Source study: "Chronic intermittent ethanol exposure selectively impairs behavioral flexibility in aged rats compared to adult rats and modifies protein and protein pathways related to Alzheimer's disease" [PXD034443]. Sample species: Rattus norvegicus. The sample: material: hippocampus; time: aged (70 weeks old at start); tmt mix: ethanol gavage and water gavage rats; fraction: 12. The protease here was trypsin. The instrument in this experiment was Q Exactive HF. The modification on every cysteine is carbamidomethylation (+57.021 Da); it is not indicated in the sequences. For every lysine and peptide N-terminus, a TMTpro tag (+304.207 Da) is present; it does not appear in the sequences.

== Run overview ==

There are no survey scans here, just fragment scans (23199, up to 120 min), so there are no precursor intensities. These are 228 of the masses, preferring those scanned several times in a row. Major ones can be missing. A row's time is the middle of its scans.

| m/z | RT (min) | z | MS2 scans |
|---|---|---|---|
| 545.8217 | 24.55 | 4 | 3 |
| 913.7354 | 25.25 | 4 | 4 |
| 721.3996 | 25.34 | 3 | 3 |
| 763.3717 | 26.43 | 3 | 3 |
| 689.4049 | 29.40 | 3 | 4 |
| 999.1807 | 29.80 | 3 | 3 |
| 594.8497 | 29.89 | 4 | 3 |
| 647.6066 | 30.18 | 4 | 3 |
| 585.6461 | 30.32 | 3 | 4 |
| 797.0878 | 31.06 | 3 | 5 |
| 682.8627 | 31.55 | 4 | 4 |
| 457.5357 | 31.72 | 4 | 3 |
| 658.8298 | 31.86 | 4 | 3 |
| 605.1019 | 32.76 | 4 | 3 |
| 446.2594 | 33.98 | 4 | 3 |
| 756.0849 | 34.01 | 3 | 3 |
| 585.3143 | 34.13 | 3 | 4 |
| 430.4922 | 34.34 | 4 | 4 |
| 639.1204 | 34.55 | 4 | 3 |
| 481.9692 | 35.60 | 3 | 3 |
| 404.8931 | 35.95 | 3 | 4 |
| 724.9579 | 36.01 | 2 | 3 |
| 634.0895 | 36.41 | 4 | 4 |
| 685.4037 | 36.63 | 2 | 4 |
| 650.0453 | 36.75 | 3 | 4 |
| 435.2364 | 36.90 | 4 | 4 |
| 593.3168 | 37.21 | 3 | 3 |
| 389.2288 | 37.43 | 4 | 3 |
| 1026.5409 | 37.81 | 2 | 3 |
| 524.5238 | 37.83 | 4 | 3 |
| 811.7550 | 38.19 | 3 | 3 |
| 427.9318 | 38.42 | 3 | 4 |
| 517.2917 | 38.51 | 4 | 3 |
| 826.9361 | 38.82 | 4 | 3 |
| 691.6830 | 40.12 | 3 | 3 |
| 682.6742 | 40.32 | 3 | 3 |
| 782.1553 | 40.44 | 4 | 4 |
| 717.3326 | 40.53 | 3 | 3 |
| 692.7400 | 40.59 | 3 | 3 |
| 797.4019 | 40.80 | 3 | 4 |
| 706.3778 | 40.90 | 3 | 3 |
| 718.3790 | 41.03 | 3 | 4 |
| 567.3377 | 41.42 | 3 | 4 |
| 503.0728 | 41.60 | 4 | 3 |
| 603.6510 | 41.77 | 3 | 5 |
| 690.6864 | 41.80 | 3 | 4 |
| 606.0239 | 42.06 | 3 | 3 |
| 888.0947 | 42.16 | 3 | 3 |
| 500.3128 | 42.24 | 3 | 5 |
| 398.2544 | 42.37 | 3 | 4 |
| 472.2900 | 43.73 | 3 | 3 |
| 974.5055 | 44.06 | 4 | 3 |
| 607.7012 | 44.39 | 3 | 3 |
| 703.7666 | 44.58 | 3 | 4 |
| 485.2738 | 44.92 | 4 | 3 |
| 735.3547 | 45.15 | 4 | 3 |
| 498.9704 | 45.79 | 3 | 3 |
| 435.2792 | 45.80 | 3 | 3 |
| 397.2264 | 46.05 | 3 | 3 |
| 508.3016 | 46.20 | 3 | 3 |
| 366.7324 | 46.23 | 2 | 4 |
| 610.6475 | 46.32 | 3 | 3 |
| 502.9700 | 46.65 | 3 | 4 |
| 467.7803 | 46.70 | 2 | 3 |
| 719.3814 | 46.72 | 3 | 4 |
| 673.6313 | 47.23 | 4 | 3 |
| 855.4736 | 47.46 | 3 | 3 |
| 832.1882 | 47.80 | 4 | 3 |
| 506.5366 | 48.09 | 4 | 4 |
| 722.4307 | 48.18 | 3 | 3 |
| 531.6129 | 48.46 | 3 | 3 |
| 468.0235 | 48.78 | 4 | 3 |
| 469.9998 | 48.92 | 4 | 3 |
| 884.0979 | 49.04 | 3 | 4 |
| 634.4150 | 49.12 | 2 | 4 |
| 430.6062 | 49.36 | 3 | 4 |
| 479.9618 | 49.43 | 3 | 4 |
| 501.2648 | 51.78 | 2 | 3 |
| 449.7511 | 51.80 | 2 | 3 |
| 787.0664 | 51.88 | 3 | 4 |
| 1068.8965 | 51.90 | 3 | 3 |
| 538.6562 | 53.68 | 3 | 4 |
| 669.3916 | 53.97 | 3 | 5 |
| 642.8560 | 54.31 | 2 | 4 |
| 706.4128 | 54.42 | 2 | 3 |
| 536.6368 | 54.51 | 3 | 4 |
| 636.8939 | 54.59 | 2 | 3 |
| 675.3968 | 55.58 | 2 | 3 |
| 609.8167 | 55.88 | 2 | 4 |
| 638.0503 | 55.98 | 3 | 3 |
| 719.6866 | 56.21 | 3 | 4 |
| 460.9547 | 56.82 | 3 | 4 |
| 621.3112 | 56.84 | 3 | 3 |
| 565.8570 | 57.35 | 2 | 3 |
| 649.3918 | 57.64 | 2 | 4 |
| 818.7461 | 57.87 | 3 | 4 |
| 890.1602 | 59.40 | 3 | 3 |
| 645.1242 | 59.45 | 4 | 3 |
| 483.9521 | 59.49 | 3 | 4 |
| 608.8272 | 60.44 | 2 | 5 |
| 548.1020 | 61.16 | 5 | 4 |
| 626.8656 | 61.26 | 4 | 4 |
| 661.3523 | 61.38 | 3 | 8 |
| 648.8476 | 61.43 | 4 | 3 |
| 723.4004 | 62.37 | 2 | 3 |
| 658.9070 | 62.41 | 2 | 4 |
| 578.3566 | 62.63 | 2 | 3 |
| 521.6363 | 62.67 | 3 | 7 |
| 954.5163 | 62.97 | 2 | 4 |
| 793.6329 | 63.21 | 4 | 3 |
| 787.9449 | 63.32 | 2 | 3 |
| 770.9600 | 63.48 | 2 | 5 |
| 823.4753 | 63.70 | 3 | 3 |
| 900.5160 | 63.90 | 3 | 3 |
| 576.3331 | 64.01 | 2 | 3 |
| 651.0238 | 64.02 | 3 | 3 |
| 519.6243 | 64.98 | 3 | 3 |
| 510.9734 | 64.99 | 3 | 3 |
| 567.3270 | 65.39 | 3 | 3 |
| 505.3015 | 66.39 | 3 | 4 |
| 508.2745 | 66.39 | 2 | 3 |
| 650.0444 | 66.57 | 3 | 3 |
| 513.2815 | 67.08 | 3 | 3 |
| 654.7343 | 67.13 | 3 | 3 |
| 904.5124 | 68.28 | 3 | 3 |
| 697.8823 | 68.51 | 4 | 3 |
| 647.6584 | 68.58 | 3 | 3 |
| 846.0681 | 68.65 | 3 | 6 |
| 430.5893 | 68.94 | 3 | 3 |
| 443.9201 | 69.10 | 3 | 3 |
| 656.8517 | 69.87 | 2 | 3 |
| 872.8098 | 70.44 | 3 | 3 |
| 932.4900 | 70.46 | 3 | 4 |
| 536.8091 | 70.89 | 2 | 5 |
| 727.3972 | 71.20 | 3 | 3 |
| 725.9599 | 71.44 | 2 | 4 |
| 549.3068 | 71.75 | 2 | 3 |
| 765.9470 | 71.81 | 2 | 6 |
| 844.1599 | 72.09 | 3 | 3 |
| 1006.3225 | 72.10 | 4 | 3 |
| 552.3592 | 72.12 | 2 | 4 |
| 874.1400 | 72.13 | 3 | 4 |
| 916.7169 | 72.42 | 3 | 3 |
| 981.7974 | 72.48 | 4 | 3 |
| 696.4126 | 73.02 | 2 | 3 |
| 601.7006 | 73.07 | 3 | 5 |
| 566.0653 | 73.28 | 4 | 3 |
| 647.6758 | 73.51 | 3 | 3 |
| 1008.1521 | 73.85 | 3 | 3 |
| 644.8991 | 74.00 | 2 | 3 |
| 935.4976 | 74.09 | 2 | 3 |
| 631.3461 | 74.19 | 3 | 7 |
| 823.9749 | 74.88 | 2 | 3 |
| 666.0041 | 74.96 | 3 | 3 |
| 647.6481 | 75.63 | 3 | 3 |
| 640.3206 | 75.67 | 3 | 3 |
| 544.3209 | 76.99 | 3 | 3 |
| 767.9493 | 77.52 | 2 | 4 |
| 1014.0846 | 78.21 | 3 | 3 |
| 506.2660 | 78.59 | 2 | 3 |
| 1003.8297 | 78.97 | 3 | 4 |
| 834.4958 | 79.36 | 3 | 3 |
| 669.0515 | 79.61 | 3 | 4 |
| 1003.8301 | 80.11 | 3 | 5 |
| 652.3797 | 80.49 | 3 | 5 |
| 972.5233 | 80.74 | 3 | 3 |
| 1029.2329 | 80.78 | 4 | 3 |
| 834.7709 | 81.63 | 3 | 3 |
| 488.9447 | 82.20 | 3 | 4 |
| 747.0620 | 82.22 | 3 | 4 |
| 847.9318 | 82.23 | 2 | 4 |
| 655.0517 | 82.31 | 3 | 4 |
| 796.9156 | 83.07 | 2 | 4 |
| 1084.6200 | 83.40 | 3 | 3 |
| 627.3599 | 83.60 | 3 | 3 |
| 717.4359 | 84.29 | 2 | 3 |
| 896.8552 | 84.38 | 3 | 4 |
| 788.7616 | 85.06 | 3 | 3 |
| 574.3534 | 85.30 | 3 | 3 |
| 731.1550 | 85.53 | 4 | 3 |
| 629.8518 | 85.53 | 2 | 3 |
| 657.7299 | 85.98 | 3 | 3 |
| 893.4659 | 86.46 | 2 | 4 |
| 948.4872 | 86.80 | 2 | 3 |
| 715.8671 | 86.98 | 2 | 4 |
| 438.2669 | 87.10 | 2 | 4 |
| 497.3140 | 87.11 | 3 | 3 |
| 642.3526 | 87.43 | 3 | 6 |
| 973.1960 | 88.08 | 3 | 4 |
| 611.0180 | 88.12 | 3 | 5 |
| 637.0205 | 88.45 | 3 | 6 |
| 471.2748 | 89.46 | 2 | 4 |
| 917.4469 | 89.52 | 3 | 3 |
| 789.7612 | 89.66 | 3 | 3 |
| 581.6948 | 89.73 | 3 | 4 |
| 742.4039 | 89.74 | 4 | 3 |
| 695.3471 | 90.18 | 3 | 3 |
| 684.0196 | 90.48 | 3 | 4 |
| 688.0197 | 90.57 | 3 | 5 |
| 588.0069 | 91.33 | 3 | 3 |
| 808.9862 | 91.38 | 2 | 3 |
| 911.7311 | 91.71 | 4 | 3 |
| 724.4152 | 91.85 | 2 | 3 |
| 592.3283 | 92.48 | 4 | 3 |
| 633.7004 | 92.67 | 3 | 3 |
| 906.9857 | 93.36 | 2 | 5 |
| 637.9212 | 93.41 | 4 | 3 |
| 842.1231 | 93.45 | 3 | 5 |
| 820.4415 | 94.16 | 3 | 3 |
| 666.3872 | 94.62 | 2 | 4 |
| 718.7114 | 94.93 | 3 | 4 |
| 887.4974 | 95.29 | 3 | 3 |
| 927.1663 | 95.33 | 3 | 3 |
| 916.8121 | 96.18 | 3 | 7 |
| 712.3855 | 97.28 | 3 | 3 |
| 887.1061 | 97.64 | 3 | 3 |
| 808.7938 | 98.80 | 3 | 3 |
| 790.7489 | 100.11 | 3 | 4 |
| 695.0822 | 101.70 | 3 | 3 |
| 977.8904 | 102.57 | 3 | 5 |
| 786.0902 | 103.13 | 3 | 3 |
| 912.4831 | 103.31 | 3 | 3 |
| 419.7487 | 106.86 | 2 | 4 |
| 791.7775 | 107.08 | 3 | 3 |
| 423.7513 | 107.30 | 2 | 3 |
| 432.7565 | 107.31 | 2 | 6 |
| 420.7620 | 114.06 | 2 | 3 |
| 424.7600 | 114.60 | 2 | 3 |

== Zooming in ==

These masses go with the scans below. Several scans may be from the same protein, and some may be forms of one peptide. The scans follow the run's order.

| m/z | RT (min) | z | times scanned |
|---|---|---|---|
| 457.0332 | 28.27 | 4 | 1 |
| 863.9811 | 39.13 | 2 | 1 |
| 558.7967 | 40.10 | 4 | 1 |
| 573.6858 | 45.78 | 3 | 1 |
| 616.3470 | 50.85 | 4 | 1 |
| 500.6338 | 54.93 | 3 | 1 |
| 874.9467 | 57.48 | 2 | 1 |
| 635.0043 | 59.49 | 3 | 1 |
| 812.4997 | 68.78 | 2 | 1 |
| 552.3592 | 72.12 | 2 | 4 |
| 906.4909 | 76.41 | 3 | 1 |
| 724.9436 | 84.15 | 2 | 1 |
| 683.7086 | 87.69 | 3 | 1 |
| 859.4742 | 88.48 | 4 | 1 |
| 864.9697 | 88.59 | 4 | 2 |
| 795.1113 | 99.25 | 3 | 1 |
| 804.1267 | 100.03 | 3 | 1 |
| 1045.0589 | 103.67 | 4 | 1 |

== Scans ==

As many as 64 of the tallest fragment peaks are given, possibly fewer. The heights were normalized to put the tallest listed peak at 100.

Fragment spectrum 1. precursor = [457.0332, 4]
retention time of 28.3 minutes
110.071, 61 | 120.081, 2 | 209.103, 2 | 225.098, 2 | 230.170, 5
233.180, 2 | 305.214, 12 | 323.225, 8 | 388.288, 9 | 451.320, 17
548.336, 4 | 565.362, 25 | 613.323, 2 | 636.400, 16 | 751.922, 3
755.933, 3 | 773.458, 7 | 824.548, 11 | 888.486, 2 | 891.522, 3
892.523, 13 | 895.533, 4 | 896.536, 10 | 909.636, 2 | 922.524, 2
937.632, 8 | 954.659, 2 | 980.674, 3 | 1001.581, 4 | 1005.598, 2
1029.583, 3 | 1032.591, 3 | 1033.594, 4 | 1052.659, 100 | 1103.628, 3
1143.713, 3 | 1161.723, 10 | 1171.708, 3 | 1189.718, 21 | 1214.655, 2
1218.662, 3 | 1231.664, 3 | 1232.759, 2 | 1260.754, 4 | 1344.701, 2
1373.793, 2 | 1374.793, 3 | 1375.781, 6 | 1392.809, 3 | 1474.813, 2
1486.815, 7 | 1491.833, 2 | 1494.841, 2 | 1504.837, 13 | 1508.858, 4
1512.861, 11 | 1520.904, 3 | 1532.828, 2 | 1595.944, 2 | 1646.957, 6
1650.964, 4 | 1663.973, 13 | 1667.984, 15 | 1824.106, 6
Top candidate: SKLDHANK [99%]
Annotation: 1052.659 -> b4, 110.071 -> H immonium, 565.362 -> y2, 1189.718 -> b5, 451.320 -> y1, 636.400 -> y3, 305.214 -> intact tag, 824.548 -> b2, 1161.723 -> a5, 937.632 -> b3, 773.458 -> y4, 1260.754 -> b6, 548.336 -> y2-NH3, 1171.708 -> b5-H2O, 1374.793 -> b7, 209.103 -> internal HA, 909.636 -> a3, 1232.759 -> a6, 888.486 -> y5

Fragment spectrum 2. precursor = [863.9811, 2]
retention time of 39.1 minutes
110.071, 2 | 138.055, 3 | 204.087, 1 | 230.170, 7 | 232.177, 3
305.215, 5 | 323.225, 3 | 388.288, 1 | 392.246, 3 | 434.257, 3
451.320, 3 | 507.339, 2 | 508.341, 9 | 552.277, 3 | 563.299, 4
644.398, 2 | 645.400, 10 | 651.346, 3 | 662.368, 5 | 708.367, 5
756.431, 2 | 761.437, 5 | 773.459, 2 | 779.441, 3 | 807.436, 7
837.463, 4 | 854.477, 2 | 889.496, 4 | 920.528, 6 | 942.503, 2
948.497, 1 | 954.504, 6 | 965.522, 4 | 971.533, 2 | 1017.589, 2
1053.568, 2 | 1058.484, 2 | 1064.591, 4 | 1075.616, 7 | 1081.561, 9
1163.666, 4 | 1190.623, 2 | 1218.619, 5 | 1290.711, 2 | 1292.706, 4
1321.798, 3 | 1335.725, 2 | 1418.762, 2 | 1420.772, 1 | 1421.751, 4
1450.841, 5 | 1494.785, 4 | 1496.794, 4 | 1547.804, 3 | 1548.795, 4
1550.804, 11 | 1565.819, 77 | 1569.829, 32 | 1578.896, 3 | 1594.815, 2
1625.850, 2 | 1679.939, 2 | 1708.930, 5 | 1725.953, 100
Top candidate: SCVGVFQHGK [90%]
Annotation: 645.400 -> y3, 508.341 -> y2, 807.436 -> b5, 920.528 -> y5, 954.504 -> b6, 708.367 -> b4, 305.215 -> intact tag, 451.320 -> y1, 651.346 -> b3, 779.441 -> a5, 552.277 -> b2, 392.246 -> b1, 773.459 -> y4, 110.071 -> H immonium, 756.431 -> y4-NH3, 1335.725 -> y9

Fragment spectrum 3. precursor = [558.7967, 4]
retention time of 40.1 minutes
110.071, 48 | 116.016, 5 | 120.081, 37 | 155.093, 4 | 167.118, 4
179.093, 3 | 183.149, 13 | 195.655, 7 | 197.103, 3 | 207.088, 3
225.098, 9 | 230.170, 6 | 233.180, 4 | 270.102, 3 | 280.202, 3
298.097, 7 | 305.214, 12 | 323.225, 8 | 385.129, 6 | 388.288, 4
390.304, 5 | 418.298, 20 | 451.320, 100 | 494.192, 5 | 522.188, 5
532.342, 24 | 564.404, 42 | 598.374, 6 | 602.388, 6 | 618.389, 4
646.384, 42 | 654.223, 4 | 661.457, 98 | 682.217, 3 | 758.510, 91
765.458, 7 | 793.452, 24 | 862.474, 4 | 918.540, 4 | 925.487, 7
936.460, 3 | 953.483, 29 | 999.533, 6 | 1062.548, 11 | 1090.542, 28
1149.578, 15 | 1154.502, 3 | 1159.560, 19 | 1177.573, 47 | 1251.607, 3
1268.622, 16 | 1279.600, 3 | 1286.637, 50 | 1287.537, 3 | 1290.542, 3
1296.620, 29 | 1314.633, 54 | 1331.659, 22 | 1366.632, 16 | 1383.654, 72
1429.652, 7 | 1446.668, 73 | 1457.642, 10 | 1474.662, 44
Top candidate: INNFCHSHCPPIK [99%]
Annotation: 451.320 -> y1, 661.457 -> y3, 758.510 -> y4, 1446.668 -> a9, 1314.633 -> b8, 1286.637 -> a8, 110.071 -> H immonium, 1177.573 -> b7, 1474.662 -> b9, 646.384 -> b3, 564.404 -> y2, 120.081 -> F immonium, 953.483 -> b5, 1296.620 -> b8-H2O, 1090.542 -> b6, 793.452 -> b4, 532.342 -> b2, 418.298 -> b1, 1159.560 -> b7-H2O, 1149.578 -> a7, 305.214 -> intact tag, 1062.548 -> a6, 1457.642 -> b9-NH3, 225.098 -> internal HS, 765.458 -> a4, 298.097 -> internal CH, 925.487 -> a5, 385.129 -> internal CHS, 390.304 -> a1, 522.188 -> internal CHSH, 618.389 -> a3, 918.540 -> y5, 270.102 -> internal CH-CO, 936.460 -> b5-NH3, 197.103 -> internal HS-CO, 207.088 -> internal HS-H2O

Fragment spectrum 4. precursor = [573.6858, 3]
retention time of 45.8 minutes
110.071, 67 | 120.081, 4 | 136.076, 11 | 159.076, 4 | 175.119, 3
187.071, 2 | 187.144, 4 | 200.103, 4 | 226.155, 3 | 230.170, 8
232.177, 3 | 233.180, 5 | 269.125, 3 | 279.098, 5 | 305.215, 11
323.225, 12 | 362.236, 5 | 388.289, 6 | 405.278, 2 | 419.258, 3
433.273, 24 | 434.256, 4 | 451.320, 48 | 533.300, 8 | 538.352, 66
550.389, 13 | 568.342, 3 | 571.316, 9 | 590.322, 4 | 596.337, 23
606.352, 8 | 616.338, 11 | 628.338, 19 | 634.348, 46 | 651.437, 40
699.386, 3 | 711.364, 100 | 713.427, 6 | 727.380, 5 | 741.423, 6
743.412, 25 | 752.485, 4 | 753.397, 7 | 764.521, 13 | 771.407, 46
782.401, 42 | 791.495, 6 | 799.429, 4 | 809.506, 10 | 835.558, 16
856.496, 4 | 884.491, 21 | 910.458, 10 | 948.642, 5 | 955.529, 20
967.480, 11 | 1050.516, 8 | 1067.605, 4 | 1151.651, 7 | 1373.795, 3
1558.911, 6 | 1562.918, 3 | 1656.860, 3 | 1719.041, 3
Top candidate: NNTHLALTVK [99%]
Annotation: 110.071 -> H immonium, 451.320 -> y1, 771.407 -> b4, 634.348 -> b3, 651.437 -> y3, 743.412 -> a4, 884.491 -> b5, 955.529 -> b6, 835.558 -> y5, 550.389 -> y2, 764.521 -> y4, 616.338 -> b3-H2O, 305.215 -> intact tag, 606.352 -> a3, 533.300 -> b2, 1151.651 -> b8-H2O, 753.397 -> b4-H2O, 948.642 -> y6, 856.496 -> a5, 419.258 -> b1, 1719.041 -> prec
Another precursor seems to contribute: GAYDAQGTLSK [z=3] - 433.273 -> b2, 538.352 -> y2, 596.337 -> b3, 711.364 -> b4, 752.485 -> y4, 782.401 -> b5, 809.506 -> y5, 910.458 -> b6, 967.480 -> b7

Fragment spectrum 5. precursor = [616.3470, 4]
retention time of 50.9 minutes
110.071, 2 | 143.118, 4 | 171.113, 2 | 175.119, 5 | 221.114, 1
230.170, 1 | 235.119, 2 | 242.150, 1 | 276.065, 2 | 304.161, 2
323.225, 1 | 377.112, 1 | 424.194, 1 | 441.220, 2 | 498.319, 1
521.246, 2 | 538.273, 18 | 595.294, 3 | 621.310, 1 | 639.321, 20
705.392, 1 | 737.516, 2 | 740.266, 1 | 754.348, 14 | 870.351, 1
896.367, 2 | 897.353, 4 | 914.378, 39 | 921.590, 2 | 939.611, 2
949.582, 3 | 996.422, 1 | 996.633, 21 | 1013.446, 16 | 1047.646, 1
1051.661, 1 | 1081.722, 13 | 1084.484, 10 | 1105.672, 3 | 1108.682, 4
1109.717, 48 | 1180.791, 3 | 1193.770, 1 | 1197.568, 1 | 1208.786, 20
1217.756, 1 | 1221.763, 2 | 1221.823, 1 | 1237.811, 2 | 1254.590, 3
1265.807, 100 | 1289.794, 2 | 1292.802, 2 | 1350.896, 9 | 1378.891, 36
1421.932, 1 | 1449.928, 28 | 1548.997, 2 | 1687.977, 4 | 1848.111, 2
Top candidate: KTTGLVGLAVCDTPHER [99%]
Annotation: 1265.807 -> b7, 1109.717 -> b5, 914.378 -> y7, 1378.891 -> b8, 1449.928 -> b9, 996.633 -> b4, 1208.786 -> b6, 639.321 -> y5, 538.273 -> y4, 1013.446 -> y8, 754.348 -> y6, 1081.722 -> a5, 1084.484 -> y9, 1350.896 -> a8, 175.119 -> y1, 897.353 -> y7-NH3, 143.118 -> internal GL-CO, 1254.590 -> y11, 1180.791 -> a6, 441.220 -> y3, 276.065 -> internal CD, 521.246 -> y4-NH3, 304.161 -> y2, 235.119 -> internal PH, 1548.997 -> b10, 939.611 -> b3, 1237.811 -> a7, 171.113 -> internal GL, 110.071 -> H immonium, 737.516 -> b1, 896.367 -> y7-H2O, 621.310 -> y5-H2O, 377.112 -> internal CDT, 221.114 -> y3 2+, 1197.568 -> y10, 1421.932 -> a9, 424.194 -> y3-NH3, 242.150 -> internal GLA, 996.422 -> y8-NH3

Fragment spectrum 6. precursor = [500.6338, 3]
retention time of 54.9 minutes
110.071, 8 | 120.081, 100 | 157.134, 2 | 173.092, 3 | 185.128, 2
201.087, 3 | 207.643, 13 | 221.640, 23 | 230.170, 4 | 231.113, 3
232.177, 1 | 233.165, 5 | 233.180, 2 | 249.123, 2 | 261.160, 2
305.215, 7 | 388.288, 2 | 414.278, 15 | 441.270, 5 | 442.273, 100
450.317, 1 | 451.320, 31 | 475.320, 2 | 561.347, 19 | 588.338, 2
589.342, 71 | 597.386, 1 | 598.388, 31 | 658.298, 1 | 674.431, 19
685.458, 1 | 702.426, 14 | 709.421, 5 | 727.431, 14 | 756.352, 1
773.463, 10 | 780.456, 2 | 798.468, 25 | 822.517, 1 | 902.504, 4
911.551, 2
Top candidate: HFIAEFK [99%]
Annotation: 120.081 -> F immonium, 442.273 -> b1, 589.342 -> b2, 451.320 -> y1, 598.388 -> y2, 798.468 -> y4, 221.640 -> b1 2+, 674.431 -> a3, 561.347 -> a2, 414.278 -> a1, 702.426 -> b3, 727.431 -> y3, 773.463 -> b4, 110.071 -> H immonium, 305.215 -> intact tag, 709.421 -> y3-H2O, 233.165 -> internal FI-CO, 902.504 -> b5, 201.087 -> internal AE, 173.092 -> internal AE-CO, 911.551 -> y5, 185.128 -> internal IA, 261.160 -> internal FI, 157.134 -> internal IA-CO, 780.456 -> y4-H2O

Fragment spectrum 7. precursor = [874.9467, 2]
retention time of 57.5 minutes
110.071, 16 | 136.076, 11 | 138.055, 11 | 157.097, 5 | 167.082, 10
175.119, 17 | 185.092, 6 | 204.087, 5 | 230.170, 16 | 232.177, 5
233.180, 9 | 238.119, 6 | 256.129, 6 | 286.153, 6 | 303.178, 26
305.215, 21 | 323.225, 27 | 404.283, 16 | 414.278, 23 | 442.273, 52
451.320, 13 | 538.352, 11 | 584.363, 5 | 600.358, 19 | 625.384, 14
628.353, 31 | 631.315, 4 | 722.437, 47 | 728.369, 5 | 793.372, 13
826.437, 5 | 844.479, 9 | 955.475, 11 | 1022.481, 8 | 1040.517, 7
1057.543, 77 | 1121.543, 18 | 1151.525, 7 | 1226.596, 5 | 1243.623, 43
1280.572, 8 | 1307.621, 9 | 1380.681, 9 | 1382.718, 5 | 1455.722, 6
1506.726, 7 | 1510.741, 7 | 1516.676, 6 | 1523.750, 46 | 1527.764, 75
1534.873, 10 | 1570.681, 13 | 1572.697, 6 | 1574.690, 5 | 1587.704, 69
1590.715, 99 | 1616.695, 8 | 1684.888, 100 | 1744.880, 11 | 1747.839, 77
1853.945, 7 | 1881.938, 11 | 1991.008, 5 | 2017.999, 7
Top candidate: HWPFM[Oxidation]VVNDAGR [70%]
Annotation: 1057.543 -> y10-CH4SO, 442.273 -> b1, 1243.623 -> y11-CH4SO, 628.353 -> b2, 303.178 -> y3, 414.278 -> a1, 305.215 -> intact tag, 600.358 -> a2, 1121.543 -> y10, 175.119 -> y1, 110.071 -> H immonium, 1307.621 -> y11, 286.153 -> y3-NH3, 1382.718 -> b9-CH4SO, 631.315 -> y6

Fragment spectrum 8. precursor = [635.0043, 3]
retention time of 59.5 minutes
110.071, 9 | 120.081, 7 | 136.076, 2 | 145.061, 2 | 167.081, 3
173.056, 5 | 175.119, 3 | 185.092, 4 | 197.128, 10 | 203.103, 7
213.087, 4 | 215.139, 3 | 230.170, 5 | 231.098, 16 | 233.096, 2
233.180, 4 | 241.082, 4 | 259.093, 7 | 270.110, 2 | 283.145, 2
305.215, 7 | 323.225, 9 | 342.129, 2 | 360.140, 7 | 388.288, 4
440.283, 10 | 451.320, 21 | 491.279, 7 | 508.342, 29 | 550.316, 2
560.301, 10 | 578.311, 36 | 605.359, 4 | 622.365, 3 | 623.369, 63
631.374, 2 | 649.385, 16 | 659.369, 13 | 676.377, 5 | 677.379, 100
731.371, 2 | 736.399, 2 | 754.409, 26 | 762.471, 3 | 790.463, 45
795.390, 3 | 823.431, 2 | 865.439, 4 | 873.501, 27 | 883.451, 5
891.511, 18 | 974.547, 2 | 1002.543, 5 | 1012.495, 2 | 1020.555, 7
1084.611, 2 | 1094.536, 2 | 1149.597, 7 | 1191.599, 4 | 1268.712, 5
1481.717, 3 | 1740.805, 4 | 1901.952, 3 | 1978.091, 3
Top candidate: GESVITEEMN[Deamidated]GK [99%]
Annotation: 677.379 -> b4, 623.369 -> y3, 790.463 -> b5, 578.311 -> b3, 508.342 -> y2, 873.501 -> b6-H2O, 754.409 -> y4, 451.320 -> y1, 891.511 -> b6, 649.385 -> a4, 231.098 -> internal TE, 659.369 -> b4-H2O, 560.301 -> b3-H2O, 197.128 -> internal IT-H2O, 360.140 -> internal TEE, 203.103 -> internal TE-CO, 305.215 -> intact tag, 1020.555 -> b7, 1149.597 -> b8, 491.279 -> b2, 259.093 -> internal EE, 883.451 -> y5, 173.056 -> internal N[Deamidated]G, 1002.543 -> b7-H2O, 213.087 -> internal TE-H2O, 605.359 -> y3-H2O, 865.439 -> y5-H2O, 241.082 -> internal EE-H2O, 762.471 -> a5, 215.139 -> internal IT, 550.316 -> a3, 145.061 -> internal N[Deamidated]G-CO, 342.129 -> internal TEE-H2O, 1012.495 -> y6, 736.399 -> y4-H2O

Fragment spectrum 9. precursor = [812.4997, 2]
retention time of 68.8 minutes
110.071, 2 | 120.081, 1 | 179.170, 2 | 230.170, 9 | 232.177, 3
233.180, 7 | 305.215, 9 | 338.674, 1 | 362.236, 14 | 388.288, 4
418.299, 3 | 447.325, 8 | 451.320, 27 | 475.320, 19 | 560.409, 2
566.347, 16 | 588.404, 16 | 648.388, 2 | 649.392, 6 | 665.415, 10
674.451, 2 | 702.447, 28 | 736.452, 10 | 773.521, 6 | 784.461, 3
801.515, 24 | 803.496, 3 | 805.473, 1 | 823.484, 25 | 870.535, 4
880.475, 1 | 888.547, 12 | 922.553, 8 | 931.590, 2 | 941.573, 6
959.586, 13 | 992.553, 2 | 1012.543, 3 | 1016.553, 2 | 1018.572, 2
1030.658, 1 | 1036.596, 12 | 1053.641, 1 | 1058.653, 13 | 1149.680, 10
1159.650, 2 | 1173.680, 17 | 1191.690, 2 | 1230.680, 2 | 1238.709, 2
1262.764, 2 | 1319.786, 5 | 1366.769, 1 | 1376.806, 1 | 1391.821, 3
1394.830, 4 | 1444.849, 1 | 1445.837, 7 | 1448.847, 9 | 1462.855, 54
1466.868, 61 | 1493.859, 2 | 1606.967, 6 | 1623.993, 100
Top candidate: GILNVSAVDK [99%]
Annotation: 1623.993 -> prec, 702.447 -> b4, 451.320 -> y1, 823.484 -> y5, 801.515 -> b5, 475.320 -> b2, 1173.680 -> b9, 566.347 -> y2, 588.404 -> b3, 362.236 -> b1, 959.586 -> b7, 1058.653 -> b8, 888.547 -> b6, 1036.596 -> y7, 736.452 -> y4, 665.415 -> y3, 1149.680 -> y8, 305.215 -> intact tag, 447.325 -> a2, 922.553 -> y6, 941.573 -> b7-H2O, 773.521 -> a5, 870.535 -> b6-H2O, 803.496 -> prec-H2O 2+, 674.451 -> a4, 560.409 -> a3, 1262.764 -> y9, 931.590 -> a7, 648.388 -> y3-NH3, 805.473 -> y5-H2O, 1030.658 -> a8

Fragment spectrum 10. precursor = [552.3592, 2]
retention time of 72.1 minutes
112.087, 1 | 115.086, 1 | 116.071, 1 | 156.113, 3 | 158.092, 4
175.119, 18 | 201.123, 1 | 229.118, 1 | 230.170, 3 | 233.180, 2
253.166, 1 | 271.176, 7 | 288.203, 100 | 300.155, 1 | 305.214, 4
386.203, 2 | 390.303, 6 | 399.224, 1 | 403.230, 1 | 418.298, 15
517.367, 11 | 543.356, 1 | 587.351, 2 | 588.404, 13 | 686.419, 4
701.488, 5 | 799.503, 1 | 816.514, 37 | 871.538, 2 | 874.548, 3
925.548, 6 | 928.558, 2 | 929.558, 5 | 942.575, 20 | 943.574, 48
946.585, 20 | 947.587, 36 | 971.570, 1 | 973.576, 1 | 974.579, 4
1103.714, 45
Top candidate: IVALDLR [99%]
Annotation: 288.203 -> y2, 1103.714 -> prec, 816.514 -> b5, 175.119 -> y1, 418.298 -> b1, 588.404 -> b3, 517.367 -> b2, 271.176 -> y2-NH3, 390.303 -> a1, 701.488 -> b4, 686.419 -> y6, 158.092 -> y1-NH3, 305.214 -> intact tag, 386.203 -> y3-NH3, 587.351 -> y5, 300.155 -> internal ALD, 399.224 -> internal VALD, 112.087 -> R-NH3 immonium, 201.123 -> internal LD-CO, 403.230 -> y3, 229.118 -> internal LD, 543.356 -> prec-H2O 2+

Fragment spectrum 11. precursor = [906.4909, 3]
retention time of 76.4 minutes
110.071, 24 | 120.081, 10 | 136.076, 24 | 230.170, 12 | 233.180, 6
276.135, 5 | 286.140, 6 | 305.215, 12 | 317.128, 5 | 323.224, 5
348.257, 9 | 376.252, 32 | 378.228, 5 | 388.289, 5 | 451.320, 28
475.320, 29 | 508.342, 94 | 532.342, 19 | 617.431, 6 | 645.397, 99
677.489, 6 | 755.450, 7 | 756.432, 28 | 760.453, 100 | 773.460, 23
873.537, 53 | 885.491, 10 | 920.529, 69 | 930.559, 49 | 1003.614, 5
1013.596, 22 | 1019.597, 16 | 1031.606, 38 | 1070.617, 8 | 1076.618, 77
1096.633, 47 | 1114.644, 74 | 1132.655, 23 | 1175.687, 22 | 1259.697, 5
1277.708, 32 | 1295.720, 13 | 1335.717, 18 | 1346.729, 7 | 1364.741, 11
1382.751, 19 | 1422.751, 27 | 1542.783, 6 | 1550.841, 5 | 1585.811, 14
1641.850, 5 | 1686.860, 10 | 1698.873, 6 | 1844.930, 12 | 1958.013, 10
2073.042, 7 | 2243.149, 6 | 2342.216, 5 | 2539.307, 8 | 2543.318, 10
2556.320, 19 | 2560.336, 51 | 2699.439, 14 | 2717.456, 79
Relative to scan 2, the neutral mass is about 990.50 Da heavier. Shared peaks include scan 2's y1, y2, y3, y4, y5 and y9. Shifted by that mass: that scan's b1 to 1382.751 (b11 here), b2 to 1542.783 (b12 here), b3 to 1641.850 (b13 here), b4 to 1698.873 (b14 here).
Top candidate: AVGIDLGTTYSCVGVFQHGK [99%]
Annotation: 760.453 -> b5, 645.397 -> y3, 508.342 -> y2, 2717.456 -> prec, 1076.618 -> y7, 1114.644 -> b9-H2O, 920.529 -> y5, 873.537 -> b6, 930.559 -> b7, 1031.606 -> b8, 376.252 -> b1, 1277.708 -> b10-H2O, 475.320 -> b2, 756.432 -> y4-NH3, 451.320 -> y1, 1422.751 -> y10, 136.076 -> Y immonium, 110.071 -> H immonium, 1132.655 -> b9, 773.460 -> y4, 1013.596 -> b8-H2O, 1175.687 -> y8, 532.342 -> b3, 1382.751 -> b11, 1335.717 -> y9, 1019.597 -> y6, 1585.811 -> y11, 1295.720 -> b10, 1844.930 -> y14, 305.215 -> intact tag, 1364.741 -> b11-H2O, 1958.013 -> y15, 120.081 -> F immonium, 1686.860 -> y12, 348.257 -> a1, 755.450 -> y4-H2O, 1542.783 -> b12, 1698.873 -> b14, 2243.149 -> y18, 286.140 -> internal GID, 2342.216 -> y19, 1003.614 -> a8, 317.128 -> internal CVG, 276.135 -> internal FQ, 1641.850 -> b13

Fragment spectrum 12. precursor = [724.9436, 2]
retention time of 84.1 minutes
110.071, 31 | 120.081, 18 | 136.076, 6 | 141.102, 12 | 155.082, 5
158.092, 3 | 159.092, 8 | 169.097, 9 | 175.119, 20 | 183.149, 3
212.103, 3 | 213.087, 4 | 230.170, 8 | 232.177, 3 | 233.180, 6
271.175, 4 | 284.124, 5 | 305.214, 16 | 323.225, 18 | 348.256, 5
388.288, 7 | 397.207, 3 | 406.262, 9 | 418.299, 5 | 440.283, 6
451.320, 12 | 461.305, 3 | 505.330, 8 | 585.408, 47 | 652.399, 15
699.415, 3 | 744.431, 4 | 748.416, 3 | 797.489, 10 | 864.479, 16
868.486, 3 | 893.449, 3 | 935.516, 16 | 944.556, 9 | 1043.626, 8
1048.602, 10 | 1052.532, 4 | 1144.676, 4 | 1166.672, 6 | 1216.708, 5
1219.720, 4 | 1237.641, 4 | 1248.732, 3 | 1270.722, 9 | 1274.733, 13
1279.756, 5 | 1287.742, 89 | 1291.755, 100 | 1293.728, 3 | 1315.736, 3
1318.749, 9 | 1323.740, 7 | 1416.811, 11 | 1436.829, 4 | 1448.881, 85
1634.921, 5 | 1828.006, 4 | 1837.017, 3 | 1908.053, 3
Top candidate: TVFPDAIIIR [99%]
Annotation: 1448.881 -> prec, 585.408 -> y5, 175.119 -> y1, 120.081 -> F immonium, 864.479 -> b5, 305.214 -> intact tag, 935.516 -> b6, 652.399 -> b3, 1048.602 -> b7, 797.489 -> y7, 944.556 -> y8, 406.262 -> b1, 1043.626 -> y9, 505.330 -> b2, 284.124 -> internal PDA, 271.175 -> y2-NH3, 397.207 -> internal PDAI, 158.092 -> y1-NH3

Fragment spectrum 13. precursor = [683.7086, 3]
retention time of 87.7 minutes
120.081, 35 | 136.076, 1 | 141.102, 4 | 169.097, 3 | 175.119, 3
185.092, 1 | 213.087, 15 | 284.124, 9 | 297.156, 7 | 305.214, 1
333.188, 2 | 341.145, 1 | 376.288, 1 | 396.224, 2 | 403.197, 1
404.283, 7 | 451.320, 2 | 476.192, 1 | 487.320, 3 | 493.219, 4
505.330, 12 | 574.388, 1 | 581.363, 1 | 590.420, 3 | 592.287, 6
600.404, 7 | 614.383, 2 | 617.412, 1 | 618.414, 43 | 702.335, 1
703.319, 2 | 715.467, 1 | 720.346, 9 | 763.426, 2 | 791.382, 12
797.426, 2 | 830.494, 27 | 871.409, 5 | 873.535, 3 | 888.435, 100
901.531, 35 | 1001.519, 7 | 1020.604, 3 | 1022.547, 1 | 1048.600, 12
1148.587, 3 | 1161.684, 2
Top candidate: VTLPDAFLPAQVCSAR [99%]
Annotation: 888.435 -> y8, 618.414 -> b3, 901.531 -> b6, 120.081 -> F immonium, 830.494 -> b5, 213.087 -> internal PD, 791.382 -> y7, 1048.600 -> b7, 505.330 -> b2, 284.124 -> internal PDA, 720.346 -> y6, 404.283 -> b1, 1001.519 -> y9, 297.156 -> internal PAQ, 600.404 -> b3-H2O, 592.287 -> y5, 871.409 -> y8-NH3, 493.219 -> y4, 141.102 -> internal PA-CO, 1020.604 -> a7, 175.119 -> y1, 487.320 -> b2-H2O, 169.097 -> internal PA, 873.535 -> a6, 590.420 -> a3, 1148.587 -> y10, 396.224 -> internal PAQV, 1161.684 -> b8, 703.319 -> y6-NH3, 333.188 -> y3, 376.288 -> a1, 305.214 -> intact tag, 476.192 -> y4-NH3, 715.467 -> b4, 702.335 -> y6-H2O, 185.092 -> internal PD-CO

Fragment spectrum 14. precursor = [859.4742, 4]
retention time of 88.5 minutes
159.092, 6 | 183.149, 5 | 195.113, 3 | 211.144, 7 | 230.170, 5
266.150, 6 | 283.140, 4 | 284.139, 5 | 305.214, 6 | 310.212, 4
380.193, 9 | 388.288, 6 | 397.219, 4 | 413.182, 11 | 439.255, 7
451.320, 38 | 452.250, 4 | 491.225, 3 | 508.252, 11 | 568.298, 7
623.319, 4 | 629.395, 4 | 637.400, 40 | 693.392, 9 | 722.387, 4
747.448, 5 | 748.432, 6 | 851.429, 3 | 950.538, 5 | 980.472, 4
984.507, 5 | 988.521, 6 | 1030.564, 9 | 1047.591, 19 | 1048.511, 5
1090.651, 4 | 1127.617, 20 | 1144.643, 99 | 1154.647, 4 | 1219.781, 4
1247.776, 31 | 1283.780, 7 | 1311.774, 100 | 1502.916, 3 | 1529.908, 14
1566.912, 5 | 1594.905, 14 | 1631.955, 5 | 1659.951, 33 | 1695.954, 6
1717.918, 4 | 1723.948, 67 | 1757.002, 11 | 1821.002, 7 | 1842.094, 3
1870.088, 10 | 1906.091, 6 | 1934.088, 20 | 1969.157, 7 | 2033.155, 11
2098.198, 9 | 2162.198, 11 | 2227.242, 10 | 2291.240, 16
Top candidate: M[Oxidation]LQWKPWEPLVEEPPANQWK [99%]
Annotation: 1311.774 -> b5, 1144.643 -> y7, 1723.948 -> b8, 637.400 -> y2, 451.320 -> y1, 1659.951 -> b8-CH4SO, 1247.776 -> b5-CH4SO, 1934.088 -> b10, 1127.617 -> y7-NH3, 1047.591 -> y6, 2291.240 -> b13, 1594.905 -> b7, 2162.198 -> b12, 413.182 -> internal PWE, 1757.002 -> b9-CH4SO, 2033.155 -> b11, 508.252 -> internal PPANQ, 1870.088 -> b10-CH4SO, 2227.242 -> b13-CH4SO, 1030.564 -> y6-NH3, 693.392 -> b3, 2098.198 -> b12-CH4SO, 380.193 -> internal PPAN, 1821.002 -> b9, 568.298 -> internal PLVEE, 1283.780 -> a5, 439.255 -> internal EPLV, 211.144 -> internal PL, 1969.157 -> b11-CH4SO, 1695.954 -> a8, 159.092 -> W immonium, 1906.091 -> a10, 305.214 -> intact tag, 748.432 -> y3-NH3, 266.150 -> internal PPA, 284.139 -> internal PW, 747.448 -> y3-H2O, 1566.912 -> a7, 183.149 -> internal PL-CO, 950.538 -> y5, 452.250 -> b1, 310.212 -> internal PLV, 283.140 -> internal PAN, 623.319 -> internal PWEPL, 629.395 -> b3-CH4SO, 722.387 -> internal PWEPLV, 195.113 -> internal PP

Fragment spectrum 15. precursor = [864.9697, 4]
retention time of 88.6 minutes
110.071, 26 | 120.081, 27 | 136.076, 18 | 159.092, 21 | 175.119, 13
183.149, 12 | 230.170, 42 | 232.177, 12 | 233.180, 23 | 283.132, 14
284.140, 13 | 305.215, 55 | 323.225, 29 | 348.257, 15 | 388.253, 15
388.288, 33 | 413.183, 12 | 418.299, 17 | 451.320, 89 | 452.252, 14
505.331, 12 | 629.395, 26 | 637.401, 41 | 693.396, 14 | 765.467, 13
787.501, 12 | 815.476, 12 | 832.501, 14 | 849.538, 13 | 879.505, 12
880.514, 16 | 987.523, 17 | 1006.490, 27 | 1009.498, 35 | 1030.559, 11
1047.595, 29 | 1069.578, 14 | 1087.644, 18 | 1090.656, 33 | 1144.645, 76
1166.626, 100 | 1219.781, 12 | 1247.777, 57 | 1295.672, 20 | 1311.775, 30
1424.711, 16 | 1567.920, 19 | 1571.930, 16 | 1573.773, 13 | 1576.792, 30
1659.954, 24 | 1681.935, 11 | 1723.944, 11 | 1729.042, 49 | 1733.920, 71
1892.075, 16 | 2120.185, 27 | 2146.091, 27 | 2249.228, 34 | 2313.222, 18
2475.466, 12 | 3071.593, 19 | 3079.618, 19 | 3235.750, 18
Against scan 14, the neutral mass is about 21.98 Da heavier. The peaks in common include that scan's b1, b3, b5, b8, y1, y2, y6 and y7. Moved by the same mass: that scan's b13 to 2313.222.
Top candidate: M[Oxidation]LQWKPWEPLVEEPPANQWK + a sodium ion in place of a proton (+21.982 Da) (site open) [90%]
Annotation: 451.320 -> y1, 1144.645 -> y7, 1733.920 -> y12, 1247.777 -> b5-CH4SO, 305.215 -> intact tag, 637.401 -> y2, 2249.228 -> b13-CH4SO, 1311.775 -> b5, 1047.595 -> y6, 2146.091 -> y15, 629.395 -> b3-CH4SO, 1659.954 -> b8-CH4SO, 159.092 -> W immonium, 1295.672 -> y8, 2313.222 -> b13, 1424.711 -> y9, 452.252 -> b1, 693.396 -> b3, 765.467 -> y3, 815.476 -> b4-CH4SO, 413.183 -> internal PWE, 879.505 -> y4, 1723.944 -> b8, 1030.559 -> y6-NH3

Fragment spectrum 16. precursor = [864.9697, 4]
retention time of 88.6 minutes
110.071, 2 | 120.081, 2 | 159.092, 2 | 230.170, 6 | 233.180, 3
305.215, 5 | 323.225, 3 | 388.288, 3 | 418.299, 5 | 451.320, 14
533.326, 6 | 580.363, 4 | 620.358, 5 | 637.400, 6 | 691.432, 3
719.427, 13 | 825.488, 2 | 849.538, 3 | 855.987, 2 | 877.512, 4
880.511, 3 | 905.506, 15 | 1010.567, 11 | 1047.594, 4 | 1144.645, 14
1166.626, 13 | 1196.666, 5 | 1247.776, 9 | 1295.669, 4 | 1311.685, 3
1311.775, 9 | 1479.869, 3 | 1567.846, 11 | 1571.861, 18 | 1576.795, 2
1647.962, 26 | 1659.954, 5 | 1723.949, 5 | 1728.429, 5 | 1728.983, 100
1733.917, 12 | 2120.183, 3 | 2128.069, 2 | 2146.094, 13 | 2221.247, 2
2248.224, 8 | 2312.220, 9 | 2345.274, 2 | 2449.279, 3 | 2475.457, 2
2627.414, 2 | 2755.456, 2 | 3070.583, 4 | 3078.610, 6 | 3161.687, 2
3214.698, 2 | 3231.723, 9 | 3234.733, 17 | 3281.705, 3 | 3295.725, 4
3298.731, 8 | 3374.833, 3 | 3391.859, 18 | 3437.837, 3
Top candidate: M[Oxidation]LQWKPWEPLVEEPPANQWK + a sodium ion in place of a proton (+21.982 Da) (site open) [30%] / MLQW[Oxidation]KPWEPLVEEPPANQWK, carrying a sodium ion in place of a proton (+21.982 Da) at an undetermined site [5%]
Annotation for the first candidate: 451.320 -> y1, 1144.645 -> y7, 2146.094 -> y15, 1733.917 -> y12, 1247.776 -> b5-CH4SO, 1311.775 -> b5, 637.400 -> y2, 305.215 -> intact tag, 1659.954 -> b8-CH4SO, 1723.949 -> b8, 1295.669 -> y8, 1047.594 -> y6, 2128.069 -> y15-H2O, 159.092 -> W immonium

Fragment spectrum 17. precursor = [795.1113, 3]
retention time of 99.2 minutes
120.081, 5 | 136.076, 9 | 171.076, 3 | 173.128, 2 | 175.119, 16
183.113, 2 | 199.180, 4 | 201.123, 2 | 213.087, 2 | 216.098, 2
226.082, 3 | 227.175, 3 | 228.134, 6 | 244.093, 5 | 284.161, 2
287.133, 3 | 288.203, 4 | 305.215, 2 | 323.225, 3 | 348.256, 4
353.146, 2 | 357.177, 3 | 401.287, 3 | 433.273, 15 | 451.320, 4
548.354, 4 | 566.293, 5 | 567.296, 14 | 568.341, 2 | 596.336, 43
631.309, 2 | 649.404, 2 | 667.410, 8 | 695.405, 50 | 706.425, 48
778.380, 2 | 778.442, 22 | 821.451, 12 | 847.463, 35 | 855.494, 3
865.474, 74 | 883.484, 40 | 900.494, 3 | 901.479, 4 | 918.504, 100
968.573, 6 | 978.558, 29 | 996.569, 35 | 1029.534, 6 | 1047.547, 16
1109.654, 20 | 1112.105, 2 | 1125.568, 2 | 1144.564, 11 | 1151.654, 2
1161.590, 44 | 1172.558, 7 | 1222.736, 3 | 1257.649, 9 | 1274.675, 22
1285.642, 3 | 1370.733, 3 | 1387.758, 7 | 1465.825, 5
Top candidate: QYVTSLLLNEPDGTFLLR [99%]
Annotation: 918.504 -> y8, 865.474 -> b5-H2O, 695.405 -> b3, 706.425 -> y6, 1161.590 -> y10, 596.336 -> b2, 883.484 -> b5, 996.569 -> b6, 978.558 -> b6-H2O, 1274.675 -> y11, 778.442 -> b4-H2O, 1109.654 -> b7, 175.119 -> y1, 1047.547 -> y9, 433.273 -> b1, 821.451 -> y7, 1144.564 -> y10-NH3, 136.076 -> Y immonium, 1257.649 -> y11-NH3, 667.410 -> a3, 1387.758 -> y12, 228.134 -> internal LN, 968.573 -> a6, 1029.534 -> y9-H2O, 1465.825 -> b10, 244.093 -> internal NE, 120.081 -> F immonium, 548.354 -> y4, 901.479 -> y8-NH3, 288.203 -> y2, 199.180 -> internal LL-CO, 855.494 -> a5, 226.082 -> internal NE-H2O, 1370.733 -> y12-NH3, 900.494 -> y8-H2O, 1222.736 -> b8, 227.175 -> internal LL, 401.287 -> y3, 357.177 -> internal LNE, 216.098 -> internal NE-CO, 631.309 -> internal PDGTFL, 201.123 -> internal VT, 183.113 -> internal VT-H2O, 305.215 -> intact tag, 173.128 -> internal VT-CO, 568.341 -> a2, 213.087 -> internal PD, 649.404 -> y5

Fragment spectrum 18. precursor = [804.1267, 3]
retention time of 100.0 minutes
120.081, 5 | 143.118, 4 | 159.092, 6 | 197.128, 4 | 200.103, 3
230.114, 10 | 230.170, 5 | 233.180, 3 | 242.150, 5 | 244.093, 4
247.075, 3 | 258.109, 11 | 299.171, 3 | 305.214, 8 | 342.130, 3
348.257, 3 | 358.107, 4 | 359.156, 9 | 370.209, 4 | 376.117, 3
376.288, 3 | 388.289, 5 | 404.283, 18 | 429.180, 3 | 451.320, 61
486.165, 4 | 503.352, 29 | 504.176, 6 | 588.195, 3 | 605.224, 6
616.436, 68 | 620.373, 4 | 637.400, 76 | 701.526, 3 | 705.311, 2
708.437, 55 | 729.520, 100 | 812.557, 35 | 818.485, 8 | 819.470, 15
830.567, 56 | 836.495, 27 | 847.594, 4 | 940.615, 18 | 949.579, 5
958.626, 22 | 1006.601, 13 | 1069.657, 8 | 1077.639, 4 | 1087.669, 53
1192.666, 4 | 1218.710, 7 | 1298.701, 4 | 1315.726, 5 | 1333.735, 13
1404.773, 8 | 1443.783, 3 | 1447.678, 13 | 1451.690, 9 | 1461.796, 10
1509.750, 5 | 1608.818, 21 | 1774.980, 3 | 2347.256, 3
Top candidate: VVLLTQEMDAGLQAWK [99%]
Annotation: 729.520 -> b4, 637.400 -> y2, 616.436 -> b3, 451.320 -> y1, 830.567 -> b5, 708.437 -> y3, 1087.669 -> b7, 812.557 -> b5-H2O, 503.352 -> b2, 836.495 -> y4, 958.626 -> b6, 940.615 -> b6-H2O, 404.283 -> b1, 819.470 -> y4-NH3, 1333.735 -> b9, 1006.601 -> y6, 258.109 -> internal QE, 230.114 -> internal TQ, 1461.796 -> b11, 359.156 -> internal TQE, 1404.773 -> b10, 818.485 -> y4-H2O, 305.214 -> intact tag, 1069.657 -> b7-H2O, 1218.710 -> b8, 159.092 -> W immonium, 504.176 -> internal QEMD, 1315.726 -> b9-H2O, 949.579 -> y5, 242.150 -> internal LQ, 358.107 -> internal EMD-H2O, 620.373 -> y2-NH3, 1192.666 -> y8, 1077.639 -> y7, 244.093 -> internal DAG, 370.209 -> internal AGLQ, 701.526 -> a4, 376.117 -> internal EMD, 376.288 -> a1, 299.171 -> internal GLQ, 200.103 -> internal QA, 1443.783 -> b11-H2O, 247.075 -> internal MD

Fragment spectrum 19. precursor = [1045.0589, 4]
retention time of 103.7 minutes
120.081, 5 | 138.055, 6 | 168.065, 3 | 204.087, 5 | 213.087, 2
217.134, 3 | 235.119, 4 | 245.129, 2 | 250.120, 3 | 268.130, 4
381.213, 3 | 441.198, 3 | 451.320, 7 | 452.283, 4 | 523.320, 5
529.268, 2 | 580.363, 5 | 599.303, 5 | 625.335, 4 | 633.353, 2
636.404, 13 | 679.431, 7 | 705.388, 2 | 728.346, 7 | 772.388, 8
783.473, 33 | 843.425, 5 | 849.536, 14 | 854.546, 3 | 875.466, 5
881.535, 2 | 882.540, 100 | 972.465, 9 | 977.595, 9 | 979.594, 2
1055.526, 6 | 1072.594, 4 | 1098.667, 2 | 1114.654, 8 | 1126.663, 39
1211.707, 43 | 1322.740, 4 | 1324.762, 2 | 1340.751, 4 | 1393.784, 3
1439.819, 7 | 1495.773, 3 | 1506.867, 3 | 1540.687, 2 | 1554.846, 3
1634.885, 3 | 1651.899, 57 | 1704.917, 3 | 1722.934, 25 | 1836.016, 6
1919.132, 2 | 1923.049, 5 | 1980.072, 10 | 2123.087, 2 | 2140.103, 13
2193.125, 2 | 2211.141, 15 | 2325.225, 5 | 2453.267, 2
Top candidate: FALFVPFPTSLEAEIACGSLAPDVEPHQGLVEK [99%]
Annotation: 882.540 -> b5, 1651.899 -> y12, 1211.707 -> y8, 1126.663 -> b7, 783.473 -> b4, 1722.934 -> y13, 2211.141 -> y18, 849.536 -> y5, 636.404 -> b3, 2140.103 -> y17, 1980.072 -> y16, 977.595 -> y6, 1114.654 -> y7, 451.320 -> y1, 1439.819 -> y10, 679.431 -> y3, 1836.016 -> y14, 580.363 -> y2, 1923.049 -> y15, 120.081 -> F immonium, 523.320 -> b2, 599.303 -> internal PTSLEA, 452.283 -> b1, 1340.751 -> y9, 1322.740 -> y9-H2O, 235.119 -> internal PH, 854.546 -> a5, 1506.867 -> b11-H2O, 441.198 -> internal PDVE, 1634.885 -> y12-NH3, 1554.846 -> y11, 217.134 -> internal PF-CO, 1393.784 -> b10-H2O, 1704.917 -> y13-H2O, 1324.762 -> b9, 245.129 -> internal PF, 2193.125 -> y18-H2O, 2453.267 -> y20, 213.087 -> internal PD, 1098.667 -> a7, 979.594 -> b6, 2123.087 -> y17-NH3

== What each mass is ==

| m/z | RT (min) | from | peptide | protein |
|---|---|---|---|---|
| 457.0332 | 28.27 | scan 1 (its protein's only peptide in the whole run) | SKLDHANK | Clip1 (rests on one peptide) |
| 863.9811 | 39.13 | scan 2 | SCVGVFQHGK | Hspa8 (or a close relative) |
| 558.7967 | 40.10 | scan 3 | INNFCHSHCPPIK | Uba6 |
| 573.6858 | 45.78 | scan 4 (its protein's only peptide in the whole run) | NNTHLALTVK | Rapgef6 (rests on one peptide) |
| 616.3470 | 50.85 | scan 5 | KTTGLVGLAVCDTPHER | Ndufa5 |
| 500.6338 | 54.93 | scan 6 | HFIAEFK | Hspa8 |
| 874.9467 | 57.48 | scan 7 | HWPFM[Oxidation]VVNDAGR (uncertain) | Hspa8, if the peptide is right |
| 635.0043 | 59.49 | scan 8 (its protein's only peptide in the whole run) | GESVITEEMN[Deamidated]GK | Epb41l2 (rests on one peptide) |
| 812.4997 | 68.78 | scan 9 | GILNVSAVDK | Hspa8 |
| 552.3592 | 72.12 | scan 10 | IVALDLR | Ppme1 |
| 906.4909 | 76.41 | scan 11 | AVGIDLGTTYSCVGVFQHGK | Hspa8 |
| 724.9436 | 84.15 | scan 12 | TVFPDAIIIR | Ndufa9 |
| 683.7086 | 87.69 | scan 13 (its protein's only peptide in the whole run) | VTLPDAFLPAQVCSAR | Atg9a (rests on one peptide) |
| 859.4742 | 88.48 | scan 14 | M[Oxidation]LQWKPWEPLVEEPPANQWK | Ndufa5 |
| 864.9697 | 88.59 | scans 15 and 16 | M[Oxidation]LQWKPWEPLVEEPPANQWK, carrying a sodium ion in place of a proton (+21.982 Da) at an undetermined site | Ndufa5 |
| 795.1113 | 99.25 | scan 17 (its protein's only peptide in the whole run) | QYVTSLLLNEPDGTFLLR | Stat6 (rests on one peptide) |
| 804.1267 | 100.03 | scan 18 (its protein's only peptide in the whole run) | VVLLTQEMDAGLQAWK | Mrpl52 (rests on one peptide) |
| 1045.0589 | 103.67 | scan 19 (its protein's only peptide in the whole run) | FALFVPFPTSLEAEIACGSLAPDVEPHQGLVEK | Lage3 (rests on one peptide) |

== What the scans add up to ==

- Scans 2, 6, 9 and 11: 4 peptides of Heat shock cognate 71 kDa protein (Hspa8, P63018). These scans cover residues 6-25, 240-246 and 484-493 of its 646 residues. 1 of the peptides could also come from a close relative. Scan 7 may belong here too.
- Scans 5, 14 and 15: 2 peptides of NADH dehydrogenase [ubiquinone] 1 alpha subcomplex subunit 5 (Ndufa5, Q63362). These scans cover residues 7-23 and 94-113 of its 116 residues. Scan 16 may belong here too.